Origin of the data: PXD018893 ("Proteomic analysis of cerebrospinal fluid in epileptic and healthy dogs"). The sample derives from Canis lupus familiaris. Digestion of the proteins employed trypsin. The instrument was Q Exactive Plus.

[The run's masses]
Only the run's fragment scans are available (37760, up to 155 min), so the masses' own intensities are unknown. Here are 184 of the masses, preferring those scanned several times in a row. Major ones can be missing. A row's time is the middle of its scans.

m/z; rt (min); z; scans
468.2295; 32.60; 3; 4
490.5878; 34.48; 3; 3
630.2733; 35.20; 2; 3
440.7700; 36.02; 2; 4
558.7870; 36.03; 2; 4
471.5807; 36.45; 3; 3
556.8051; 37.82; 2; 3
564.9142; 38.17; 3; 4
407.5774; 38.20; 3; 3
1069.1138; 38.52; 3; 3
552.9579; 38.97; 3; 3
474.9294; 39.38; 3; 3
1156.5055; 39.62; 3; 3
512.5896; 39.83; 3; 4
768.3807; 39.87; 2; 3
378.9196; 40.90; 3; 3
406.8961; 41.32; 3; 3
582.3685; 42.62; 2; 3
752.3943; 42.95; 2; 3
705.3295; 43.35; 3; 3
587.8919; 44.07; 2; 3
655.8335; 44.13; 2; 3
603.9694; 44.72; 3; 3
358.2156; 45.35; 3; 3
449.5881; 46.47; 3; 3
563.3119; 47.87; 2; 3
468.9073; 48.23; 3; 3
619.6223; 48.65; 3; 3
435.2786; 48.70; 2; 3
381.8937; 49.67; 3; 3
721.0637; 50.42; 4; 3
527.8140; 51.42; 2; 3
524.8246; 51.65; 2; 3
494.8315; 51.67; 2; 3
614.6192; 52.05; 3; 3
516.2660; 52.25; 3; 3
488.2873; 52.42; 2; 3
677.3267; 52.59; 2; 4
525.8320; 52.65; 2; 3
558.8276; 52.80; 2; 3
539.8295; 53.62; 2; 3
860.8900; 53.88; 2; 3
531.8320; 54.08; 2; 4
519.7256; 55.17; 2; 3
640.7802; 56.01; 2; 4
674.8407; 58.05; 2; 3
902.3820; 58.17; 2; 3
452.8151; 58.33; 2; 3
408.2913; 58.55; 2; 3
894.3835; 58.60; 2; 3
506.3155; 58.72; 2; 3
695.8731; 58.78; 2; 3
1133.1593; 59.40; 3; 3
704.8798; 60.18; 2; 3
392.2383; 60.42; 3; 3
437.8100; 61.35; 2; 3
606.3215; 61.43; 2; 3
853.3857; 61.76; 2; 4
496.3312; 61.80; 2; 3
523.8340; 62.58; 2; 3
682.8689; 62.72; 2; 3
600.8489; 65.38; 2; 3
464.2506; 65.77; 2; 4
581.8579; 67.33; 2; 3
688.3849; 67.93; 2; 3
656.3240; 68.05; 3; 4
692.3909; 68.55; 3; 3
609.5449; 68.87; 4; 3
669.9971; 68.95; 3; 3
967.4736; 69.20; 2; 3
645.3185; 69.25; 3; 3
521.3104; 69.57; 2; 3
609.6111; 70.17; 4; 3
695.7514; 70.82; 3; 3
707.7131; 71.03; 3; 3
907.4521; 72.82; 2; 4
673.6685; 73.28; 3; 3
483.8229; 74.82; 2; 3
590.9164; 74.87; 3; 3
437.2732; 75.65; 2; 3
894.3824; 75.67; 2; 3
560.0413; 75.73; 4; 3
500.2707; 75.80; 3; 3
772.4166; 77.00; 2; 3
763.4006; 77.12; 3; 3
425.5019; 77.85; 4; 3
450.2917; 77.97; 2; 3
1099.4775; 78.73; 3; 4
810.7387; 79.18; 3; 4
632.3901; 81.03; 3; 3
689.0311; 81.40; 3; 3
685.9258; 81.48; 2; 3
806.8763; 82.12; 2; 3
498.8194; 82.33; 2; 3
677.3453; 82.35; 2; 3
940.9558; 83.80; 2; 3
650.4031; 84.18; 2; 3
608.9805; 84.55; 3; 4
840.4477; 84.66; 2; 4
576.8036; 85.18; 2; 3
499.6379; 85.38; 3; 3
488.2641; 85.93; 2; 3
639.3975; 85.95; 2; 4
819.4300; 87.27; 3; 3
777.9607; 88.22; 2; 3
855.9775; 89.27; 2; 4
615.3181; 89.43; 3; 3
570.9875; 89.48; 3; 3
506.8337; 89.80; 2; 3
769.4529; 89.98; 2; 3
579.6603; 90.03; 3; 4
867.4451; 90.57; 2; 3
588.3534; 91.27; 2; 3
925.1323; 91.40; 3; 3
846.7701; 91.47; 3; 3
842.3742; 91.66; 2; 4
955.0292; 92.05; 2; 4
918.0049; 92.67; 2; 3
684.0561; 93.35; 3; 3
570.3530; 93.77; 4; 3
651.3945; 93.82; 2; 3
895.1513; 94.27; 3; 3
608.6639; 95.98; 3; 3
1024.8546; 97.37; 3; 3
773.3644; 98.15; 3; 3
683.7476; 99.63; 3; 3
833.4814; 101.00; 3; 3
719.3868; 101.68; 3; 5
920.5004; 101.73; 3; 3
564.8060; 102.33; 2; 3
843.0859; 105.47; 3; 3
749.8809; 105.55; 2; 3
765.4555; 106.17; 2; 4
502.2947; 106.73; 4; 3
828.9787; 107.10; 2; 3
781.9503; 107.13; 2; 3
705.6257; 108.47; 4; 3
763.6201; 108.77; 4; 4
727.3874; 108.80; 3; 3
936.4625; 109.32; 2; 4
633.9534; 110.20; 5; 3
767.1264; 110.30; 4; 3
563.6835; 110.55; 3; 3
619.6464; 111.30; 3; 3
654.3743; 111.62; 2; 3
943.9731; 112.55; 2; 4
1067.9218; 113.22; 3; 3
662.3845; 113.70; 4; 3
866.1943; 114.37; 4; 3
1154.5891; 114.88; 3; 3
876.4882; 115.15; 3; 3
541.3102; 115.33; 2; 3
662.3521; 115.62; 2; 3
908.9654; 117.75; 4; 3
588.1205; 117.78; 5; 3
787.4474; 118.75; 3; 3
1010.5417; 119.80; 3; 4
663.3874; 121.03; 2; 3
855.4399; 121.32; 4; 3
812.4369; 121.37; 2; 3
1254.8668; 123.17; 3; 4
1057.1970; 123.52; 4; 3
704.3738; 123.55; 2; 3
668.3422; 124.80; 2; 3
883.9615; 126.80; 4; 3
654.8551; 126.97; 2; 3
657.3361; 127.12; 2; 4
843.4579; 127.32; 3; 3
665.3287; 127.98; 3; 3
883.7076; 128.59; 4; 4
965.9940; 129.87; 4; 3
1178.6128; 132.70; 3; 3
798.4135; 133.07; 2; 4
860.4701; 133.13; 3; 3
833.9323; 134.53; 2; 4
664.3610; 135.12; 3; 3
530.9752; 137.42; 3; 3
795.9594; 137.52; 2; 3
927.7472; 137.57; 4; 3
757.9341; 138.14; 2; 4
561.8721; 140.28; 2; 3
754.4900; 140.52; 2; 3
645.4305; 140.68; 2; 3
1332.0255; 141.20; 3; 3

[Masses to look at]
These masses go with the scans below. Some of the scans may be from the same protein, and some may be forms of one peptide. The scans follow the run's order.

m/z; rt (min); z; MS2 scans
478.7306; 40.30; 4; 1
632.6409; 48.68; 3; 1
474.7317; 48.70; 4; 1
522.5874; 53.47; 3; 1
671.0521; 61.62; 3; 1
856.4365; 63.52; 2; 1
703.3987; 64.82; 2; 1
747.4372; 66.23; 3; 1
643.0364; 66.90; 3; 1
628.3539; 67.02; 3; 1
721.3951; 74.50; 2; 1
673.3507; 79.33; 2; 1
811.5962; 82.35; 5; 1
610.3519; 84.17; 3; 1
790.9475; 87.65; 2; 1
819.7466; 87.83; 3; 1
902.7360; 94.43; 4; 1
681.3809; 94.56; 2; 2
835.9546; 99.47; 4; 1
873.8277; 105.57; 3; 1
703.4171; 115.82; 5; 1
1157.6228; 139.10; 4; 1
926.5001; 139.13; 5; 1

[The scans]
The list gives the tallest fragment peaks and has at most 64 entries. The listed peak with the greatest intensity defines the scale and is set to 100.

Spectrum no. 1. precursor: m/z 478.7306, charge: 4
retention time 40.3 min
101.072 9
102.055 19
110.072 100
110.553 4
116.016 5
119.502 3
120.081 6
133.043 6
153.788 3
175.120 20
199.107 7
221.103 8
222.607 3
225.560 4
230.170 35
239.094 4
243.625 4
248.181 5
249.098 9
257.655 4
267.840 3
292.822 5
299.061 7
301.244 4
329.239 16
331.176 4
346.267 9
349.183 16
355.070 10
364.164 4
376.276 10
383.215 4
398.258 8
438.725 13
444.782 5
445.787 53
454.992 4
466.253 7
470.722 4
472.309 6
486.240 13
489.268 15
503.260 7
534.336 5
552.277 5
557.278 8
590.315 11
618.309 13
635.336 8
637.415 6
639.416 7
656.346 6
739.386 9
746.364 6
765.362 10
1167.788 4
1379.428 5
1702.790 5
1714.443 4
Shortlist:
#1 (tmt)-VC(cam)EQPEHM(ox)VAHSSR (confidence 99%)
Source protein: Alpha-2-macroglobulin (A2M, A0A8C0PDB0)
Ions assigned: 101.07 immonium Q | 102.06 immonium E | 110.07 immonium H | 133.04 immonium C(cam) | 175.12 y_1 | 230.17 cleaved tag | 243.63 y_4²⁺ | 301.24 a_1 | 329.24 b_1 | 331.18 y_3-H2O | 349.18 y_3 | 438.73 y_8-CH4SO²⁺ | 470.72 y_8²⁺ | 486.24 y_4 | 489.27 b_2 | 557.28 y_5 | 590.32 a_3 | 618.31 b_3 | 656.35 y_6 | 739.39 y_7-CH4SO | 746.36 b_4

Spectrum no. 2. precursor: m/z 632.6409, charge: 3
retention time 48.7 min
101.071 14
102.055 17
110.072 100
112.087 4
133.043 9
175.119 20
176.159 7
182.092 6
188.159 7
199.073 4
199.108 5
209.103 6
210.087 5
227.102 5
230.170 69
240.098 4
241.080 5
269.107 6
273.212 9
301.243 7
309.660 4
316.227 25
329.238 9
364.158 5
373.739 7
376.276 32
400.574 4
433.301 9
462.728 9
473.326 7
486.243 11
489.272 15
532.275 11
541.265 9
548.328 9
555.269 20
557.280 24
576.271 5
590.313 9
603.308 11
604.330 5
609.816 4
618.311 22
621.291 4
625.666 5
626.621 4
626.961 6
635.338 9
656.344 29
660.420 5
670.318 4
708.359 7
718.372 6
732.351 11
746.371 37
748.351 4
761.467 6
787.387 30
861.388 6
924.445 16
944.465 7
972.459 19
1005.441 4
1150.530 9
Relative to scan 1, the neutral mass is about 15.99 Da lighter. Recurring here: scan 1's b_1, b_2, b_3, b_4, y_1, y_4, y_5 and y_6. Moved by the same mass, divided by the ion's charge: that scan's y_8²⁺ to 462.73.
Shortlist:
#1 (tmt)-VC(cam)EQPEHMVAHSSR (confidence 99%)
Source protein: Alpha-2-macroglobulin (A2M, A0A8C0PDB0)
Ions assigned: 101.07 immonium Q | 102.06 immonium E | 110.07 immonium H | 112.09 immonium R-NH3 | 133.04 immonium C(cam) | 175.12 y_1 | 199.11 internal-PE-CO | 209.10 internal-AH | 227.10 internal-PE | 230.17 cleaved tag | 269.11 internal-HM | 301.24 a_1 | 329.24 b_1 | 462.73 y_8²⁺ | 486.24 y_4 | 489.27 b_2 | 555.27 b_7²⁺ | 557.28 y_5 | 590.31 a_3 | 618.31 b_3 | 626.96 p-NH3³⁺ | 656.34 y_6 | 670.32 b_9²⁺ | 718.37 a_4 | 746.37 b_4 | 787.39 y_7 | 861.39 b_13²⁺ | 924.45 y_8 | 944.47 a_6 | 972.46 b_6 | 1150.53 y_10

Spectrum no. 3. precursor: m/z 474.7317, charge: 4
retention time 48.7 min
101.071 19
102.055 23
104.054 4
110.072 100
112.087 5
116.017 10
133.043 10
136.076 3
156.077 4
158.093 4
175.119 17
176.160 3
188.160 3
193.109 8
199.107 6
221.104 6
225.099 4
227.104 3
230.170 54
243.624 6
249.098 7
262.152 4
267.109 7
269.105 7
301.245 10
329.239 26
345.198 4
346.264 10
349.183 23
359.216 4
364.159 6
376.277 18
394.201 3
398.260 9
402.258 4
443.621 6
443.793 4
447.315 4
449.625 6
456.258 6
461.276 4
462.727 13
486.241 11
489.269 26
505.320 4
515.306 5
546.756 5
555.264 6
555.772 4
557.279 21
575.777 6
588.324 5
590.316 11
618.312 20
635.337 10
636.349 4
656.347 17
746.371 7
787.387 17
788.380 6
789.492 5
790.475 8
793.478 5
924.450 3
Same neutral mass as scan 2, at another charge and at about the same time. Shared peaks include scan 2's b_7²⁺, y_1, y_4, y_5, y_6, y_7, y_8 and y_8²⁺.
Shortlist:
#1 (tmt)-VC(cam)EQPEHMVAHSSR (confidence 99%)
Source protein: Alpha-2-macroglobulin (A2M, A0A8C0PDB0)
Ions assigned: 101.07 immonium Q | 102.06 immonium E | 104.05 immonium M | 110.07 immonium H | 112.09 immonium R-NH3 | 133.04 immonium C(cam) | 158.09 y_1-NH3 | 175.12 y_1 | 199.11 internal-PE-CO | 225.10 internal-HS | 227.10 internal-PE | 230.17 cleaved tag | 243.62 y_4²⁺ | 249.10 internal-EH-H2O | 262.15 y_2 | 267.11 internal-EH | 269.11 internal-HM | 301.25 a_1 | 329.24 b_1 | 349.18 y_3 | 364.16 internal-PEH | 394.20 y_7²⁺ | 461.28 a_2 | 462.73 y_8²⁺ | 486.24 y_4 | 489.27 b_2 | 546.76 b_7-NH3²⁺ | 555.26 b_7²⁺ | 557.28 y_5 | 575.78 y_10²⁺ | 590.32 a_3 | 618.31 b_3 | 656.35 y_6 | 746.37 b_4 | 787.39 y_7 | 924.45 y_8

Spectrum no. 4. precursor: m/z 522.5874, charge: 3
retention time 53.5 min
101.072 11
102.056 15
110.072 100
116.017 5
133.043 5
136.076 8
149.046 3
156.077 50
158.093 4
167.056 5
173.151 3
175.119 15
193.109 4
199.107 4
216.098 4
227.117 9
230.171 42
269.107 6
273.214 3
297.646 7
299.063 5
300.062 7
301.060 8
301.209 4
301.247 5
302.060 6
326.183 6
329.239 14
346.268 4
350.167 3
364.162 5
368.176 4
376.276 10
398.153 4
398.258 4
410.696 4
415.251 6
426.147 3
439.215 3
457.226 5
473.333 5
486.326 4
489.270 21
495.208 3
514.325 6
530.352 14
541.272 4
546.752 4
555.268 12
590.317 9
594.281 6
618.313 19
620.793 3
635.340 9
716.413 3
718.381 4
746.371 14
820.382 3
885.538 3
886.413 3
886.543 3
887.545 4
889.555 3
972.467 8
Compared with scan 3, the neutral mass is about 330.16 Da lighter. Shared peaks include that scan's b_1, b_2, b_3, b_4 and b_7²⁺. Moved by the same mass: that scan's y_4 to 156.08 (y_1 here), y_5 to 227.12 (y_2 here), y_6 to 326.18 (y_3 here), y_7 to 457.23 (y_4 here), y_8 to 594.28 (y_5 here).
Shortlist:
#1 (tmt)-VC(cam)EQPEHMVAH (confidence 99%)
Source protein: Alpha-2-macroglobulin (A2M, A0A8C0PDB0)
Ions assigned: 101.07 immonium Q | 102.06 immonium E | 110.07 immonium H | 133.04 immonium C(cam) | 156.08 y_1 | 227.12 y_2 | 230.17 cleaved tag | 269.11 internal-HM | 297.65 y_5²⁺ | 301.25 a_1 | 326.18 y_3 | 329.24 b_1 | 364.16 internal-PEH | 368.18 internal-HMV | 398.15 internal-EHM | 410.70 y_7²⁺ | 439.22 y_4-H2O | 457.23 y_4 | 489.27 b_2 | 546.75 b_7-NH3²⁺ | 555.27 b_7²⁺ | 590.32 a_3 | 594.28 y_5 | 618.31 b_3 | 620.79 b_8²⁺ | 718.38 a_4 | 746.37 b_4 | 820.38 y_7 | 972.47 b_6

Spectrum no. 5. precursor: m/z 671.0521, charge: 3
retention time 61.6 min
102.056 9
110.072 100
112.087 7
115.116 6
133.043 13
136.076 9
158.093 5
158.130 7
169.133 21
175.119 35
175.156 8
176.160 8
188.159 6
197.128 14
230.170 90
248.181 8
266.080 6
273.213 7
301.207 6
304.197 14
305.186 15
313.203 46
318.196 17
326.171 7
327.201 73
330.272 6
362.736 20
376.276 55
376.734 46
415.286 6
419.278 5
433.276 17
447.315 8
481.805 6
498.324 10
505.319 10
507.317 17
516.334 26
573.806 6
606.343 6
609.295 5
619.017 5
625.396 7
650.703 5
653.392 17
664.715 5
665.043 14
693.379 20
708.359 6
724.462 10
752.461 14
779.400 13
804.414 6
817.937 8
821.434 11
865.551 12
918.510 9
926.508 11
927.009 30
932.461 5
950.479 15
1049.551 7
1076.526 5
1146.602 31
Shortlist:
#1 (tmt)-KGTHVLPVEQGEMK(tmt) (confidence 60%)
#2 K(tmt)GTHVLPVEQGEMK(tmt) (confidence 35%)
Too few site-determining ions to place the modification firmly.
Source protein: Alpha-2-macroglobulin (A2M, A0A8C0PDB0)
Ions assigned under the best match: 102.06 immonium E | 110.07 immonium H | 169.13 internal-PV-CO | 197.13 internal-PV | 230.17 cleaved tag | 318.20 b_4-H2O²⁺ | 326.17 internal-PVE | 327.20 b_4²⁺ | 330.27 a_1 | 376.28 y_1 | 376.73 b_5²⁺ | 415.29 b_2 | 433.28 b_6²⁺ | 481.81 b_7²⁺ | 498.32 b_3-H2O | 507.32 y_2 | 516.33 b_3 | 573.81 y_8²⁺ | 625.40 a_4 | 653.39 b_4 | 665.04 p-H2O³⁺ | 693.38 y_4 | 724.46 a_5 | 752.46 b_5 | 804.41 y_5-NH3 | 821.43 y_5 | 865.55 b_6 | 932.46 y_6-H2O | 950.48 y_6 | 1049.55 y_7 | 1146.60 y_8

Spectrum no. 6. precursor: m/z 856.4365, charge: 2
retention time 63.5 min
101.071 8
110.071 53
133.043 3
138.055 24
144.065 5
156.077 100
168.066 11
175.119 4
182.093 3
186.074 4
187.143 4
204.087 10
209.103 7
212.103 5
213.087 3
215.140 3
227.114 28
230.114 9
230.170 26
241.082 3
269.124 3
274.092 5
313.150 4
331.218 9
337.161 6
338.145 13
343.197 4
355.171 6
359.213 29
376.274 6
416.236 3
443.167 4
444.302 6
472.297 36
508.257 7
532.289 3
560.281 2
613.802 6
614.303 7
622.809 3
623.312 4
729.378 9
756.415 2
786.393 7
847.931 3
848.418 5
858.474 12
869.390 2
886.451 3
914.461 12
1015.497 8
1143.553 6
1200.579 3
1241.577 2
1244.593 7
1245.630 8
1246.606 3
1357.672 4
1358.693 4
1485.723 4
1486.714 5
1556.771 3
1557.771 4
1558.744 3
Shortlist:
#1 (tmt)-ELPC(cam)GQTQTIQAH (confidence 99%)
Source protein: Alpha-2-macroglobulin (A2M, A0A8C0PDB0)
Ions assigned: 101.07 immonium Q | 110.07 immonium H | 133.04 immonium C(cam) | 156.08 y_1 | 187.14 internal-TI-CO | 209.10 y_2-H2O | 212.10 internal-QT-H2O | 215.14 internal-TI | 227.11 y_2 | 230.11 internal-QT | 230.17 cleaved tag | 331.22 a_1 | 337.16 y_3-H2O | 338.15 y_3-NH3 | 343.20 internal-QTI | 355.17 y_3 | 359.21 b_1 | 443.17 internal-PC(cam)GQ | 444.30 a_2 | 472.30 b_2 | 729.38 b_4 | 786.39 b_5 | 847.93 p-NH3²⁺ | 914.46 b_6 | 1015.50 b_7 | 1143.55 b_8 | 1244.59 b_9 | 1357.67 b_10 | 1556.77 b_12 | 1557.77 b_12 iso1

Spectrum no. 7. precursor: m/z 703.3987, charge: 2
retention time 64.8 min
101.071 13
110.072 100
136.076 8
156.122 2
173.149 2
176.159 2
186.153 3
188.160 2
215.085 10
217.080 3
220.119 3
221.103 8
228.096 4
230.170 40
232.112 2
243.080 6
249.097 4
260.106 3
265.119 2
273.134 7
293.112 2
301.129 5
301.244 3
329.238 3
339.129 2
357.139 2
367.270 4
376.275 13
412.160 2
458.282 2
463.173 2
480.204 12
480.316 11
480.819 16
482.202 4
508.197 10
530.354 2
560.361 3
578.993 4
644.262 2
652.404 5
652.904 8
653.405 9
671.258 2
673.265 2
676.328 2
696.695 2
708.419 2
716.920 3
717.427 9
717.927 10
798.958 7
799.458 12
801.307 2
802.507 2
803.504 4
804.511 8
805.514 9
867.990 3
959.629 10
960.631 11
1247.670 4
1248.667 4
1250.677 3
Shortlist:
#1 (tmt)-VENC(cam)LANK(tmt) (confidence 90%)
Source protein: Alpha-2-macroglobulin (A2M, A0A8C0PDB0)
Ions assigned: 230.17 cleaved tag | 301.24 a_1 | 329.24 b_1 | 376.28 y_1 | 458.28 b_2

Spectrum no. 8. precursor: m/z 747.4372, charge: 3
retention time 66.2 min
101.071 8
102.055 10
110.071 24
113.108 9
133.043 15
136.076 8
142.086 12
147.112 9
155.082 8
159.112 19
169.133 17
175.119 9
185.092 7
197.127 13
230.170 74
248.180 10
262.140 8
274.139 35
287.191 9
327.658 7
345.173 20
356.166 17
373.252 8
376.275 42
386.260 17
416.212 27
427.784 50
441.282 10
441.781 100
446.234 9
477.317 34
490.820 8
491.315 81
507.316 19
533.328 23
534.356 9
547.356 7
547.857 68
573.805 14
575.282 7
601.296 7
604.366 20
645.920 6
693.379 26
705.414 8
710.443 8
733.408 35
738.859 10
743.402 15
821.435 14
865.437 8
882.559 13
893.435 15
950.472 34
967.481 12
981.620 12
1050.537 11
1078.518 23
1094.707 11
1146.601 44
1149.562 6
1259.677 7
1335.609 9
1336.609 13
Shortlist:
#1 (tmt)-K(tmt)GTHVLPVEQGEMK(tmt) (confidence 99%)
Source protein: Alpha-2-macroglobulin (A2M, A0A8C0PDB0)
Ions assigned: 101.07 immonium Q | 102.06 immonium E | 110.07 immonium H | 169.13 internal-PV-CO | 197.13 internal-PV | 230.17 cleaved tag | 373.25 b_3²⁺ | 376.28 y_1 | 441.78 b_4²⁺ | 491.32 b_5²⁺ | 507.32 y_2 | 547.86 b_6²⁺ | 573.81 y_8²⁺ | 645.92 b_8²⁺ | 693.38 y_4 | 710.44 b_9²⁺ | 821.44 y_5 | 882.56 b_4 | 950.47 y_6 | 981.62 b_5 | 1094.71 b_6 | 1146.60 y_8 | 1259.68 y_9

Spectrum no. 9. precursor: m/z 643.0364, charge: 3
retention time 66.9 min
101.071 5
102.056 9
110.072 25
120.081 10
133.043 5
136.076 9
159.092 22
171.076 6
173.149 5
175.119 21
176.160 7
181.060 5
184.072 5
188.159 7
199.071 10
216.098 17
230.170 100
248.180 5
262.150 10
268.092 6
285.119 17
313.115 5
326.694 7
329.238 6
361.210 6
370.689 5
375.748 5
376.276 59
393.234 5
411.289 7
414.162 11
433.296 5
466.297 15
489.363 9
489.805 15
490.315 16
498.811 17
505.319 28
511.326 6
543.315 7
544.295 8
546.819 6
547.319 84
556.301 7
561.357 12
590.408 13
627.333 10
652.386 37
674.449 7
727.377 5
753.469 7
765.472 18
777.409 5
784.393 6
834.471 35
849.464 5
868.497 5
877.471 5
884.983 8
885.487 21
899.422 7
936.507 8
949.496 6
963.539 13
Shortlist:
#1 (tmt)-YK(tmt)VEN(deam)C(cam)LANK(tmt) (confidence 99%)
Source protein: Alpha-2-macroglobulin (A2M, A0A8C0PDB0)
Ions assigned: 102.06 immonium E | 133.04 immonium C(cam) | 136.08 immonium Y | 230.17 cleaved tag | 375.75 b_2²⁺ | 376.28 y_1 | 393.23 b_1 | 489.81 b_4²⁺ | 490.32 y_2 | 547.32 b_5²⁺ | 561.36 y_3 | 627.33 b_6²⁺ | 834.47 y_5 | 949.50 y_6

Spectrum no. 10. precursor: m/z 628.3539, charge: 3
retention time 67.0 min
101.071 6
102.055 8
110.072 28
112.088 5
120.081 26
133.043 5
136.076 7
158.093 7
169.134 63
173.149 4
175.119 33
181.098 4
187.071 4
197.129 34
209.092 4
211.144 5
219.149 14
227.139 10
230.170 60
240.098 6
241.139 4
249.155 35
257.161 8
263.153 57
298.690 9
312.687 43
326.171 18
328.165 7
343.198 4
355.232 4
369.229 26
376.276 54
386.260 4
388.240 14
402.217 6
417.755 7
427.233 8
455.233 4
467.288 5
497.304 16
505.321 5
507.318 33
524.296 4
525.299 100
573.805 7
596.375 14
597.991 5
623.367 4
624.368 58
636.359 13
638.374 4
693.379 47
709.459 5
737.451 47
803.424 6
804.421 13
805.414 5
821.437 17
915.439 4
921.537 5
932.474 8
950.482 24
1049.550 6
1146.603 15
Compared with scan 8, the neutral mass is about 357.25 Da lighter. Shared peaks include that scan's y_1, y_2, y_4, y_5, y_6, y_8 and y_8²⁺. Shifted by that mass, divided by the ion's charge: scan 8's b_4 to 525.30 (b_3 here), b_4²⁺ to 263.15 (b_3²⁺ here), b_5 to 624.37 (b_4 here), b_5²⁺ to 312.69 (b_4²⁺ here), b_6 to 737.45 (b_5 here).
Shortlist:
#1 (tmt)-GTHVLPVEQGEMK(tmt) (confidence 99%)
Source protein: Alpha-2-macroglobulin (A2M, A0A8C0PDB0)
Ions assigned: 101.07 immonium Q | 102.06 immonium E | 110.07 immonium H | 169.13 internal-PV-CO | 187.07 internal-GE | 197.13 internal-PV | 211.14 internal-LP | 230.17 cleaved tag | 263.15 b_3²⁺ | 312.69 b_4²⁺ | 326.17 internal-PVE | 369.23 b_5²⁺ | 376.28 y_1 | 388.24 b_2 | 402.22 y_5-H2O²⁺ | 417.76 b_6²⁺ | 467.29 b_7²⁺ | 497.30 a_3 | 507.32 y_2 | 525.30 b_3 | 573.81 y_8²⁺ | 596.38 a_4 | 624.37 b_4 | 636.36 y_3 | 693.38 y_4 | 709.46 a_5 | 737.45 b_5 | 803.42 y_5-H2O | 821.44 y_5 | 932.47 y_6-H2O | 950.48 y_6 | 1049.55 y_7 | 1146.60 y_8

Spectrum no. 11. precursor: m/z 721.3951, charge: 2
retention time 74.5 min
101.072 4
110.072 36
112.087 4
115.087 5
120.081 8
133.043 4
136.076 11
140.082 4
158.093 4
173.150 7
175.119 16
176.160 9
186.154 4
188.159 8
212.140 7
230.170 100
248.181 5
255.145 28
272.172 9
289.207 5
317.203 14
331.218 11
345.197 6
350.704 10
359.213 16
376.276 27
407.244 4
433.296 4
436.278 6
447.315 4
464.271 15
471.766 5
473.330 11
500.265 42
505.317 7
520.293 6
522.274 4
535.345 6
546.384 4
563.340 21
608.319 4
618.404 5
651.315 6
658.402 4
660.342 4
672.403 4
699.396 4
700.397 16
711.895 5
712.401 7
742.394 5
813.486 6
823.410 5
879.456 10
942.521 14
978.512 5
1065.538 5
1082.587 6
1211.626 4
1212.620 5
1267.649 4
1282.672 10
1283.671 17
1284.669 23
Shortlist:
#1 (tmt)-SFVHLEPMPR (confidence 99%)
Source protein: Alpha-2-macroglobulin (A2M, A0A8C0PDB0)
Ions assigned: 110.07 immonium H | 112.09 immonium R-NH3 | 120.08 immonium F | 158.09 y_1-NH3 | 175.12 y_1 | 230.17 cleaved tag | 255.15 y_2-NH3 | 272.17 y_2 | 289.21 a_1 | 317.20 b_1 | 407.24 b_5²⁺ | 436.28 a_2 | 464.27 b_2 | 471.77 b_6²⁺ | 500.27 y_4 | 520.29 b_7²⁺ | 535.35 a_3 | 563.34 b_3 | 672.40 a_4 | 700.40 b_4 | 742.39 y_6 | 813.49 b_5 | 879.46 y_7 | 942.52 b_6 | 978.51 y_8

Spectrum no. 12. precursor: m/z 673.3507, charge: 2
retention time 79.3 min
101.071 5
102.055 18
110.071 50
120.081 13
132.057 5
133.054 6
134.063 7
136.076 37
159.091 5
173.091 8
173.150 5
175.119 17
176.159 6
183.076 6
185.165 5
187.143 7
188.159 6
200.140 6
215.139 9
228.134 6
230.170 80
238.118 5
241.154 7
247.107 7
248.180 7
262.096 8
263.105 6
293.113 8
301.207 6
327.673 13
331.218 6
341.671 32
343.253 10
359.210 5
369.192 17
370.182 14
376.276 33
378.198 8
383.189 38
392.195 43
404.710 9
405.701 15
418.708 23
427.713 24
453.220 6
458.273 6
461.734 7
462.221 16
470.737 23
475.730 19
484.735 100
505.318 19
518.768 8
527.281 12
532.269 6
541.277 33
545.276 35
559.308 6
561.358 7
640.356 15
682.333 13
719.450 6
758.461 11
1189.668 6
Shortlist:
#1 (tmt)-EADHTANLVF (confidence 98%)
Source protein: Alpha-2-macroglobulin (A2M, A0A8C0PDB0)
Ions assigned: 102.06 immonium E | 110.07 immonium H | 120.08 immonium F | 173.09 internal-TA | 200.14 internal-NL-CO | 228.13 internal-NL | 230.17 cleaved tag | 331.22 a_1 | 359.21 b_1 | 383.19 b_5-H2O²⁺ | 392.20 b_5²⁺ | 418.71 b_6-H2O²⁺ | 427.71 b_6²⁺ | 475.73 b_7-H2O²⁺ | 484.74 b_7²⁺ | 532.27 b_8-H2O²⁺ | 541.28 b_8²⁺ | 545.28 b_3 | 682.33 b_4

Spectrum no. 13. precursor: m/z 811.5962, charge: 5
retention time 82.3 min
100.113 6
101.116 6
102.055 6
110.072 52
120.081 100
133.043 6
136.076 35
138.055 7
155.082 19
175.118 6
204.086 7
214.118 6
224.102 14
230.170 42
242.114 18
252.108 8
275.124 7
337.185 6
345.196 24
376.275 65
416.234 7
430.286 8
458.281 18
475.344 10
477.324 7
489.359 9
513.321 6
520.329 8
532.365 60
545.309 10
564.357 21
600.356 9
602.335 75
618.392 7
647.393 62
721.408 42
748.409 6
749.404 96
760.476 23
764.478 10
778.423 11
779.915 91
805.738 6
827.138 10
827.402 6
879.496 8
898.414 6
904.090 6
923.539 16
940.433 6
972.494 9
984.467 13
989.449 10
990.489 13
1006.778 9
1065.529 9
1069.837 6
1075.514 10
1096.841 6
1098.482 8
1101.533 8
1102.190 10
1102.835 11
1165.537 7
Shortlist:
#1 (tmt)-DLSGFPGSLNQQEEDDRDC(cam)VHHHNIYIN(deam)GVK(tmt) with an M+1 precursor (confidence 60%)
#2 (tmt)-DLSGFPGSLN(deam)QQEEDDRDC(cam)VHHHNIYIN(deam)GVK(tmt) (confidence 10%)
#3 (tmt)-DLSGFPGSLNQQEEDDRDC(cam)VHHHN(deam)IYIN(deam)GVK(tmt) (confidence 10%)
#4 something else (confidence 20%)
Source protein: Alpha-2-macroglobulin (A2M, A0A8C0PDB0)
Ions assigned under the best match: 102.06 immonium E | 110.07 immonium H | 120.08 immonium F | 133.04 immonium C(cam) | 136.08 immonium Y | 155.08 internal-PG | 224.10 internal-PGS-H2O | 230.17 cleaved tag | 242.11 internal-PGS | 252.11 internal-HN | 275.12 internal-HH | 345.20 b_1 | 376.28 y_1 | 430.29 a_2 | 458.28 b_2 | 475.34 y_2 | 532.37 y_3 | 545.31 b_3 | 602.34 b_4 | 647.39 y_4 | 721.41 a_5 | 749.40 b_5 | 760.48 y_5 | 923.54 y_6 | 972.49 b_8-H2O | 1069.84 y_25³⁺ | 1102.19 y_26³⁺

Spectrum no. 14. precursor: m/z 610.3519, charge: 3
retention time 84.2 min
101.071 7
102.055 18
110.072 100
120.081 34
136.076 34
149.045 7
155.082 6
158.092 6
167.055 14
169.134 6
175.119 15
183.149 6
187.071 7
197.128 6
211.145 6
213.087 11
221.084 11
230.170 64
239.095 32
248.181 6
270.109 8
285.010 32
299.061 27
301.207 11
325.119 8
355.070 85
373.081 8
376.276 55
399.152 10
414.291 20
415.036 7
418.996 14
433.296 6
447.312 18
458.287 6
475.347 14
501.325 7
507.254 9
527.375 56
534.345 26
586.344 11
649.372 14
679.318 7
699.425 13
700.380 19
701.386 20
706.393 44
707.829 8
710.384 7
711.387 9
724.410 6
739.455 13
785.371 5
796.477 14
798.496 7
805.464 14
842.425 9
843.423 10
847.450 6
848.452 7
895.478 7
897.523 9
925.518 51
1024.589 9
Shortlist:
#1 (tmt)-AILPDGEVVGDSAK(tmt) (confidence 99%)
Source protein: Alpha-2-macroglobulin (A2M, A0A8C0PDB0)
Ions assigned: 102.06 immonium E | 230.17 cleaved tag | 270.11 internal-PDG | 301.21 b_1 | 376.28 y_1 | 399.15 internal-PDGE | 414.29 b_2 | 447.31 y_2 | 527.38 b_3 | 534.35 y_3 | 649.37 y_4 | 706.39 y_5 | 739.46 b_5 | 796.48 b_6 | 805.46 y_6 | 897.52 a_7 | 925.52 b_7 | 1024.59 b_8

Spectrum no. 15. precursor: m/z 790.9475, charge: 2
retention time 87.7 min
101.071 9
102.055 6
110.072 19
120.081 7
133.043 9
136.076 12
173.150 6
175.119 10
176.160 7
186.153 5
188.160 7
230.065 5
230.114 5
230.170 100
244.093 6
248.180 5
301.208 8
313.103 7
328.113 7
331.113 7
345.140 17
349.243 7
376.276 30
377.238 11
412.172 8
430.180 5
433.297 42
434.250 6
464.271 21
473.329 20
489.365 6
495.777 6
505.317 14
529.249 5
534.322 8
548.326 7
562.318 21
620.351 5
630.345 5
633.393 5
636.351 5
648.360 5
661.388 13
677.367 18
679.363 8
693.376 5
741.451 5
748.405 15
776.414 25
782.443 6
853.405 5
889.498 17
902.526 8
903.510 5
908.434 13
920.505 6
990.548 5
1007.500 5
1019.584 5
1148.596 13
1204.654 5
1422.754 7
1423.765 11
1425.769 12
Shortlist:
#1 (tmt)-FGQVQLMDGK(tmt) (confidence 99%)
Source protein: Alpha-2-macroglobulin (A2M, A0A8C0PDB0)
Ions assigned: 101.07 immonium Q | 120.08 immonium F | 230.17 cleaved tag | 349.24 a_1 | 376.28 y_1 | 377.24 b_1 | 433.30 y_2 | 534.32 a_3 | 548.33 y_3 | 562.32 b_3 | 633.39 a_4 | 661.39 b_4 | 679.36 y_4 | 902.53 b_6 | 920.51 y_6 | 1019.58 y_7 | 1148.60 b_8 | 1204.65 y_9

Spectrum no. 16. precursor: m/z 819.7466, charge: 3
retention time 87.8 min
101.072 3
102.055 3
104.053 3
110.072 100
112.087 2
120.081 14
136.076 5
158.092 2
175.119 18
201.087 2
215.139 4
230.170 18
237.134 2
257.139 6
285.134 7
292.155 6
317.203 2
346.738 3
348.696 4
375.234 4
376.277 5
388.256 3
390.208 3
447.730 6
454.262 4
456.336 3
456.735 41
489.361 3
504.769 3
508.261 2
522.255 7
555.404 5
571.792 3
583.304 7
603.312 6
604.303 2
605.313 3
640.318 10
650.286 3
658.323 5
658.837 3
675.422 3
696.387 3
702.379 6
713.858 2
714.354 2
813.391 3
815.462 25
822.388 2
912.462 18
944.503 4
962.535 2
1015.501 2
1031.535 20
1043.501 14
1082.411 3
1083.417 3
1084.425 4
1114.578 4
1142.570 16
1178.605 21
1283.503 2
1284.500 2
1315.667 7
Shortlist:
#1 (tmt)-SHELTDMVHFSEPLTETVR (confidence 99%)
Source protein: Alpha-2-macroglobulin (A2M, A0A8C0PDB0)
Ions assigned: 102.06 immonium E | 104.05 immonium M | 110.07 immonium H | 112.09 immonium R-NH3 | 120.08 immonium F | 158.09 y_1-NH3 | 175.12 y_1 | 215.14 internal-LT | 230.17 cleaved tag | 237.13 internal-VH | 257.14 internal-HF-CO | 285.13 internal-HF | 292.16 b_3²⁺ | 317.20 b_1 | 348.70 b_4²⁺ | 375.23 y_3 | 447.73 b_6-H2O²⁺ | 454.26 b_2 | 456.74 b_6²⁺ | 522.26 b_7²⁺ | 571.79 b_8²⁺ | 583.30 b_3 | 640.32 b_9²⁺ | 696.39 b_4 | 713.86 b_10²⁺ | 714.35 y_18³⁺ | 815.46 y_7 | 822.39 y_14-NH3²⁺ | 912.46 b_6 | 944.50 y_8 | 1015.50 a_7 | 1031.54 y_9 | 1043.50 b_7 | 1114.58 a_8 | 1142.57 b_8 | 1178.61 y_10 | 1315.67 y_11

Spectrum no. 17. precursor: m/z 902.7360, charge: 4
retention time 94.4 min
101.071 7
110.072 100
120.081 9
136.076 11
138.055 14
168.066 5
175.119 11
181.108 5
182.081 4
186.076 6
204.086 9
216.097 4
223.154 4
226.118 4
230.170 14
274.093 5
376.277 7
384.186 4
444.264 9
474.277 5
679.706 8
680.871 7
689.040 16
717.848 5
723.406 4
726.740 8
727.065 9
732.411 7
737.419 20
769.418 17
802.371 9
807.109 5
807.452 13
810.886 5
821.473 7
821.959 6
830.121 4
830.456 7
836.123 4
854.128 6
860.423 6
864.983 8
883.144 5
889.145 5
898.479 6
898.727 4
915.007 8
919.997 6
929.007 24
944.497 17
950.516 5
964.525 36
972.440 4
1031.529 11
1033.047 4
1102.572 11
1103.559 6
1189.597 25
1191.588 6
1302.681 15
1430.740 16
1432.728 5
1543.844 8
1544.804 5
Shortlist:
#1 (tmt)-VDLSFRPTQSLPASQAHLQISASPQSLC(cam)ALR (confidence 99%)
Source protein: Alpha-2-macroglobulin (A2M, A0A8C0PDB0)
Ions assigned: 101.07 immonium Q | 110.07 immonium H | 120.08 immonium F | 175.12 y_1 | 216.10 internal-QS | 226.12 internal-PQ | 230.17 cleaved tag | 384.19 internal-PASQ | 444.26 b_2 | 474.28 b_6²⁺ | 680.87 b_10²⁺ | 689.04 b_17³⁺ | 726.74 b_18³⁺ | 737.42 b_11²⁺ | 769.42 b_19³⁺ | 807.11 b_20³⁺ | 821.47 b_13²⁺ | 836.12 b_21³⁺ | 864.98 b_14²⁺ | 898.48 p-NH3⁴⁺ | 898.73 p-NH3⁴⁺ iso1 | 920.00 b_15-H2O²⁺ | 929.01 b_15²⁺ | 944.50 y_8 | 964.53 b_16²⁺ | 1031.53 y_9 | 1033.05 b_17²⁺ | 1102.57 y_10 | 1189.60 y_11 | 1302.68 y_12 | 1430.74 y_13 | 1543.84 y_14

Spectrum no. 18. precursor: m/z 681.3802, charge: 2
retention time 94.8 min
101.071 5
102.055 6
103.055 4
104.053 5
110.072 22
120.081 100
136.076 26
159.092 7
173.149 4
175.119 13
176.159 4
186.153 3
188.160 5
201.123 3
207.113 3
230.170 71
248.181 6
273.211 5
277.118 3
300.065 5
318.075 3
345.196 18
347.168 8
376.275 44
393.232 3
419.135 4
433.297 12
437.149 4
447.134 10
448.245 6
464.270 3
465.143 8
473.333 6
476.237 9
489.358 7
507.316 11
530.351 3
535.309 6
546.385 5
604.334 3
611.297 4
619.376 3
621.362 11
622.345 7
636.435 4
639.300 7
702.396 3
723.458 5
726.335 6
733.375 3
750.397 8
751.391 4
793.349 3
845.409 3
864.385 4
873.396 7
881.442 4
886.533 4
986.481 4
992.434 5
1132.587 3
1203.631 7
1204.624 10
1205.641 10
Shortlist:
#1 (tmt)-DMYSFLK(tmt) (confidence 99%)
Source protein: Alpha-2-macroglobulin (A2M, A0A8C0PDB0)
Ions assigned: 104.05 immonium M | 120.08 immonium F | 136.08 immonium Y | 230.17 cleaved tag | 345.20 b_1 | 376.28 y_1 | 448.25 a_2 | 476.24 b_2 | 489.36 y_2 | 611.30 a_3 | 636.44 y_3 | 639.30 b_3 | 723.46 y_4 | 726.34 b_4 | 845.41 a_5 | 873.40 b_5 | 886.53 y_5 | 986.48 b_6

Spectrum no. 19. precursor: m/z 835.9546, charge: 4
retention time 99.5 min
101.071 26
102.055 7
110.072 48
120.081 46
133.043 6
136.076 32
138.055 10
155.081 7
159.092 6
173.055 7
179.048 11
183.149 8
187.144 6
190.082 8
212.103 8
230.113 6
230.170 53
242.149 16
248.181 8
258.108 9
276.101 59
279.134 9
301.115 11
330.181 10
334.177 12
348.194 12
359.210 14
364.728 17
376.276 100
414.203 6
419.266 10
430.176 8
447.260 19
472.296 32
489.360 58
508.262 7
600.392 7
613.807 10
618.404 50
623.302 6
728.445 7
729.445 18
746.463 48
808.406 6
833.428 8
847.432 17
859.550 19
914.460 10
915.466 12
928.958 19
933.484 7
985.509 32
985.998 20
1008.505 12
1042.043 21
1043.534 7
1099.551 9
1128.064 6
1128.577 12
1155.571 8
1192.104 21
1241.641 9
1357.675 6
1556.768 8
Against scan 6, the neutral mass is about 1628.93 Da heavier. The peaks in common include that scan's b_1, b_2, b_6, b_10 and b_12.
Shortlist:
#1 (tmt)-ELPC(cam)GQTQTIQAHYILN(deam)GQVLQELK(tmt) (confidence 95%)
Source protein: Alpha-2-macroglobulin (A2M, A0A8C0PDB0)
Ions assigned: 101.07 immonium Q | 102.06 immonium E | 110.07 immonium H | 133.04 immonium C(cam) | 136.08 immonium Y | 173.06 internal-N(deam)G | 212.10 internal-QT-H2O | 230.11 internal-QT | 230.17 cleaved tag | 242.15 internal-IQ | 258.11 internal-QE | 301.12 internal-N(deam)GQ | 359.21 b_1 | 364.73 y_4-H2O²⁺ | 376.28 y_1 | 472.30 b_2 | 489.36 y_2 | 600.39 y_3-H2O | 618.40 y_3 | 728.45 y_4-H2O | 729.45 y_4-NH3 | 746.46 y_4 | 847.43 b_13²⁺ | 859.55 y_5 | 914.46 b_6 | 915.47 b_6 iso1 | 928.96 b_14²⁺ | 985.51 b_15²⁺ | 1042.04 b_16²⁺ | 1099.55 b_17²⁺ | 1128.06 b_18²⁺ | 1192.10 b_19²⁺ | 1241.64 b_20²⁺ | 1357.68 b_10 | 1556.77 b_12

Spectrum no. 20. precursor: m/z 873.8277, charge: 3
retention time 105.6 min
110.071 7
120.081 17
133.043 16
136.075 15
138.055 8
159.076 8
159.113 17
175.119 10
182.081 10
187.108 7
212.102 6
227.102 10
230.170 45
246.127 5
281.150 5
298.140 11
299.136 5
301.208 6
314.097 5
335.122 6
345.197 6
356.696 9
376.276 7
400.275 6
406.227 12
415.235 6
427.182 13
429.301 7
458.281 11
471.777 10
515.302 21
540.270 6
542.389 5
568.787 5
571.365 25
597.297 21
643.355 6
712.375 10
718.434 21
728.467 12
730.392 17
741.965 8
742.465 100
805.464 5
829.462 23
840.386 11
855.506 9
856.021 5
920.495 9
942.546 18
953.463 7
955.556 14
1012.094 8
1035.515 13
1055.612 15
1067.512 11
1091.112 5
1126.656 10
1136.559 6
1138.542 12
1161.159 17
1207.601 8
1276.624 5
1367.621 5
Shortlist:
#1 (tmt)-AVDQSVLLAK(tmt)PEAELSAASVY (confidence 99%)
Source protein: Alpha-2-macroglobulin (A2M, A0A8C0PDB0)
Ions assigned: 136.08 immonium Y | 159.08 internal-SA | 159.11 internal-SV-CO | 182.08 y_1 | 187.11 internal-SV | 227.10 internal-PE | 230.17 cleaved tag | 281.15 y_2 | 298.14 internal-PEA | 301.21 b_1 | 400.28 b_2 | 427.18 internal-PEAE | 429.30 internal-AK(tmt) | 515.30 b_3 | 542.39 internal-LAK(tmt) | 597.30 y_6 | 643.36 b_4 | 712.38 b_5-H2O | 730.39 b_5 | 742.47 b_10²⁺ | 829.46 b_6 | 855.51 b_12²⁺ | 942.55 b_7 | 955.56 b_14²⁺ | 1012.09 b_15²⁺ | 1055.61 b_8 | 1091.11 b_17²⁺ | 1126.66 b_9 | 1136.56 y_11 | 1161.16 b_19-H2O²⁺

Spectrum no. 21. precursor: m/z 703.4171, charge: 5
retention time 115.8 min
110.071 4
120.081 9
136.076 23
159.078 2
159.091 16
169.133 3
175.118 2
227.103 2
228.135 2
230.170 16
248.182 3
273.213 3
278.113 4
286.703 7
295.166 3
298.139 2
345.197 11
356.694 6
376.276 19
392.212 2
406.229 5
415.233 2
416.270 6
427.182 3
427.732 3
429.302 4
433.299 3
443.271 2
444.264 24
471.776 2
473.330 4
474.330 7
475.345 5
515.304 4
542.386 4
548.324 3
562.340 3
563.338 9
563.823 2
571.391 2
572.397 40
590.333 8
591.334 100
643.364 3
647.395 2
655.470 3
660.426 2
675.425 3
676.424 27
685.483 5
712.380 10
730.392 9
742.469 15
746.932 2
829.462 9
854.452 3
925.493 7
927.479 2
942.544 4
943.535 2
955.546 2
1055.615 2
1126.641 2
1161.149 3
Compared with scan 20, the neutral mass is about 893.59 Da heavier. Shared peaks include scan 20's b_3, b_4, b_5, b_6, b_7, b_8, b_10²⁺ and b_14²⁺.
Shortlist:
#1 (tmt)-AVDQSVLLAK(tmt)PEAELSAASVYNLLPVK(tmt) (confidence 99%)
Source protein: Alpha-2-macroglobulin (A2M, A0A8C0PDB0)
Ions assigned: 136.08 immonium Y | 230.17 cleaved tag | 273.21 a_1 | 286.70 y_3²⁺ | 298.14 internal-PEA | 376.28 y_1 | 427.18 internal-PEAE | 475.35 y_2 | 515.30 b_3 | 542.39 internal-LAK(tmt) | 572.40 y_3 | 643.36 b_4 | 655.47 internal-LLAK(tmt) | 685.48 y_4 | 712.38 b_5-H2O | 730.39 b_5 | 742.47 b_10²⁺ | 829.46 b_6 | 942.54 b_7 | 955.55 b_14²⁺ | 1055.62 b_8 | 1126.64 b_18²⁺ | 1161.15 b_19-H2O²⁺

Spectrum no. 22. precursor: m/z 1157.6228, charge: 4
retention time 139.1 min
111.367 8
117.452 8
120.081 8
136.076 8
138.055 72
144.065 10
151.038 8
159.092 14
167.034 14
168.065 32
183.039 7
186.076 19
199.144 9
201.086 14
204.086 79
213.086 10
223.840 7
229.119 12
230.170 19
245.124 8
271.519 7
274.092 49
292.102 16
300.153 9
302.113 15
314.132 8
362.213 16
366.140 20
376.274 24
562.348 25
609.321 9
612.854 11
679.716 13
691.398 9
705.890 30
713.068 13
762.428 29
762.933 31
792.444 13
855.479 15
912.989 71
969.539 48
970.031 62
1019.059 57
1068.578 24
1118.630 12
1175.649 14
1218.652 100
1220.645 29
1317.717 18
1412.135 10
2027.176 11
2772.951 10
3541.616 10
Shortlist:
#1 (tmt)-K(tmt)YFPETWIWDLVVVDSSGVAEVEVTVPDTITEWK(tmt) with an M+2 precursor (confidence 90%)
Source protein: Alpha-2-macroglobulin (A2M, A0A8C0PDB0)
Ions assigned: 120.08 immonium F | 136.08 immonium Y | 159.09 immonium W | 199.14 internal-VV | 201.09 internal-AE | 213.09 internal-PD | 229.12 internal-DL | 230.17 cleaved tag | 300.15 internal-VAE | 302.11 internal-WD | 314.13 internal-PDT | 376.27 y_1 | 562.35 y_2 | 612.85 b_6²⁺ | 691.40 y_3 | 705.89 b_7²⁺ | 762.43 b_8²⁺ | 762.93 b_8²⁺ iso1 | 792.44 y_4 | 855.48 b_9²⁺ | 912.99 b_10²⁺ | 969.54 b_11²⁺ | 1019.06 b_12²⁺ | 1175.65 b_15²⁺ | 1218.65 y_8 | 1317.72 y_9

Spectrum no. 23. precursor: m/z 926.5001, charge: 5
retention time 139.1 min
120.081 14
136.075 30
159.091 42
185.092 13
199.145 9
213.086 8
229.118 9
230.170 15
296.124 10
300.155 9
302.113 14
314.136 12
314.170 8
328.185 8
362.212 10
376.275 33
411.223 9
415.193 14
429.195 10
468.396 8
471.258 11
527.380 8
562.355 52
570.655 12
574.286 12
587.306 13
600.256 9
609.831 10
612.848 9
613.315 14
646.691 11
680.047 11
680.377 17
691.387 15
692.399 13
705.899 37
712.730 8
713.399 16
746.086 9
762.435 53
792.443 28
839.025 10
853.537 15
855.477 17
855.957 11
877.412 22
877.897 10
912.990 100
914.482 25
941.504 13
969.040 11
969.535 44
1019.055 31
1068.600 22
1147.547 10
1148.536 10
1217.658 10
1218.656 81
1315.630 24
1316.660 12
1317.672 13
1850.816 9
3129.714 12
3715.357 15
Shortlist:
#1 (tmt)-K(tmt)YFPETWIWDLVVVDSSGVAEVEVTVPDTITEWK(tmt) with an M+3 precursor (confidence 90%)
Source protein: Alpha-2-macroglobulin (A2M, A0A8C0PDB0)
Ions assigned: 120.08 immonium F | 136.08 immonium Y | 159.09 immonium W | 185.09 internal-PD-CO | 199.15 internal-VV | 213.09 internal-PD | 229.12 internal-DL | 230.17 cleaved tag | 296.12 internal-PDT-H2O | 300.16 internal-VAE | 302.11 internal-WD | 314.14 internal-PDT | 314.17 internal-VVD | 328.19 internal-DLV | 376.28 y_1 | 429.20 internal-AEVE | 562.36 y_2 | 609.83 y_8²⁺ | 612.85 b_6²⁺ | 705.90 b_7²⁺ | 762.44 b_8²⁺ | 792.44 y_4 | 855.48 b_9²⁺ | 912.99 b_10²⁺ | 969.54 b_11²⁺ | 1019.06 b_12²⁺ | 1068.60 b_13²⁺ | 1218.66 y_8

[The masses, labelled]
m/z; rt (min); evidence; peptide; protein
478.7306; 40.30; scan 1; (tmt)-VC(cam)EQPEHM(ox)VAHSSR; A2M
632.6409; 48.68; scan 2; (tmt)-VC(cam)EQPEHMVAHSSR; A2M
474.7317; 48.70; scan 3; (tmt)-VC(cam)EQPEHMVAHSSR; A2M
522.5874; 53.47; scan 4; (tmt)-VC(cam)EQPEHMVAH; A2M
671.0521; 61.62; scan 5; (tmt)-KGTHVLPVEQGEMK(tmt) (site uncertain); A2M
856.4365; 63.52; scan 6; (tmt)-ELPC(cam)GQTQTIQAH; A2M
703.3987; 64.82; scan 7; (tmt)-VENC(cam)LANK(tmt); A2M
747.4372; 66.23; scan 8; (tmt)-K(tmt)GTHVLPVEQGEMK(tmt); A2M
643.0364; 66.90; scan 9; (tmt)-YK(tmt)VEN(deam)C(cam)LANK(tmt); A2M
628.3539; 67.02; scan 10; (tmt)-GTHVLPVEQGEMK(tmt); A2M
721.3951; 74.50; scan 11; (tmt)-SFVHLEPMPR; A2M
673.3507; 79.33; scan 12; (tmt)-EADHTANLVF; A2M
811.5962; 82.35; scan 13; (tmt)-DLSGFPGSLNQQEEDDRDC(cam)VHHHNIYIN(deam)GVK(tmt) with an M+1 precursor (modification uncertain); A2M
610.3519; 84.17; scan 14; (tmt)-AILPDGEVVGDSAK(tmt); A2M
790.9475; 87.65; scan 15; (tmt)-FGQVQLMDGK(tmt); A2M
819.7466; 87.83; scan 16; (tmt)-SHELTDMVHFSEPLTETVR; A2M
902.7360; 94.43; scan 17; (tmt)-VDLSFRPTQSLPASQAHLQISASPQSLC(cam)ALR; A2M
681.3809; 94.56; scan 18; (tmt)-DMYSFLK(tmt); A2M
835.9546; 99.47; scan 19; (tmt)-ELPC(cam)GQTQTIQAHYILN(deam)GQVLQELK(tmt); A2M
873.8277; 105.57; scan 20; (tmt)-AVDQSVLLAK(tmt)PEAELSAASVY; A2M
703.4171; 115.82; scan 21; (tmt)-AVDQSVLLAK(tmt)PEAELSAASVYNLLPVK(tmt); A2M
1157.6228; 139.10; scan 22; (tmt)-K(tmt)YFPETWIWDLVVVDSSGVAEVEVTVPDTITEWK(tmt) with an M+2 precursor; A2M
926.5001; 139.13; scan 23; (tmt)-K(tmt)YFPETWIWDLVVVDSSGVAEVEVTVPDTITEWK(tmt) with an M+3 precursor; A2M

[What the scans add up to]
- Scans 1, 2, 3, 4, 5, 6, 7, 8, 9, 10, 11, 12, 13, 14, 15, 16, 17, 18, 19, 20, 21, 22 and 23: 19 peptides of Alpha-2-macroglobulin (A2M, A0A8C0PDB0). These scans cover residues 366-375, 443-452, 457-491, 508-521, 544-656, 667-673, 690-703 and 717-769 of its 1475 residues.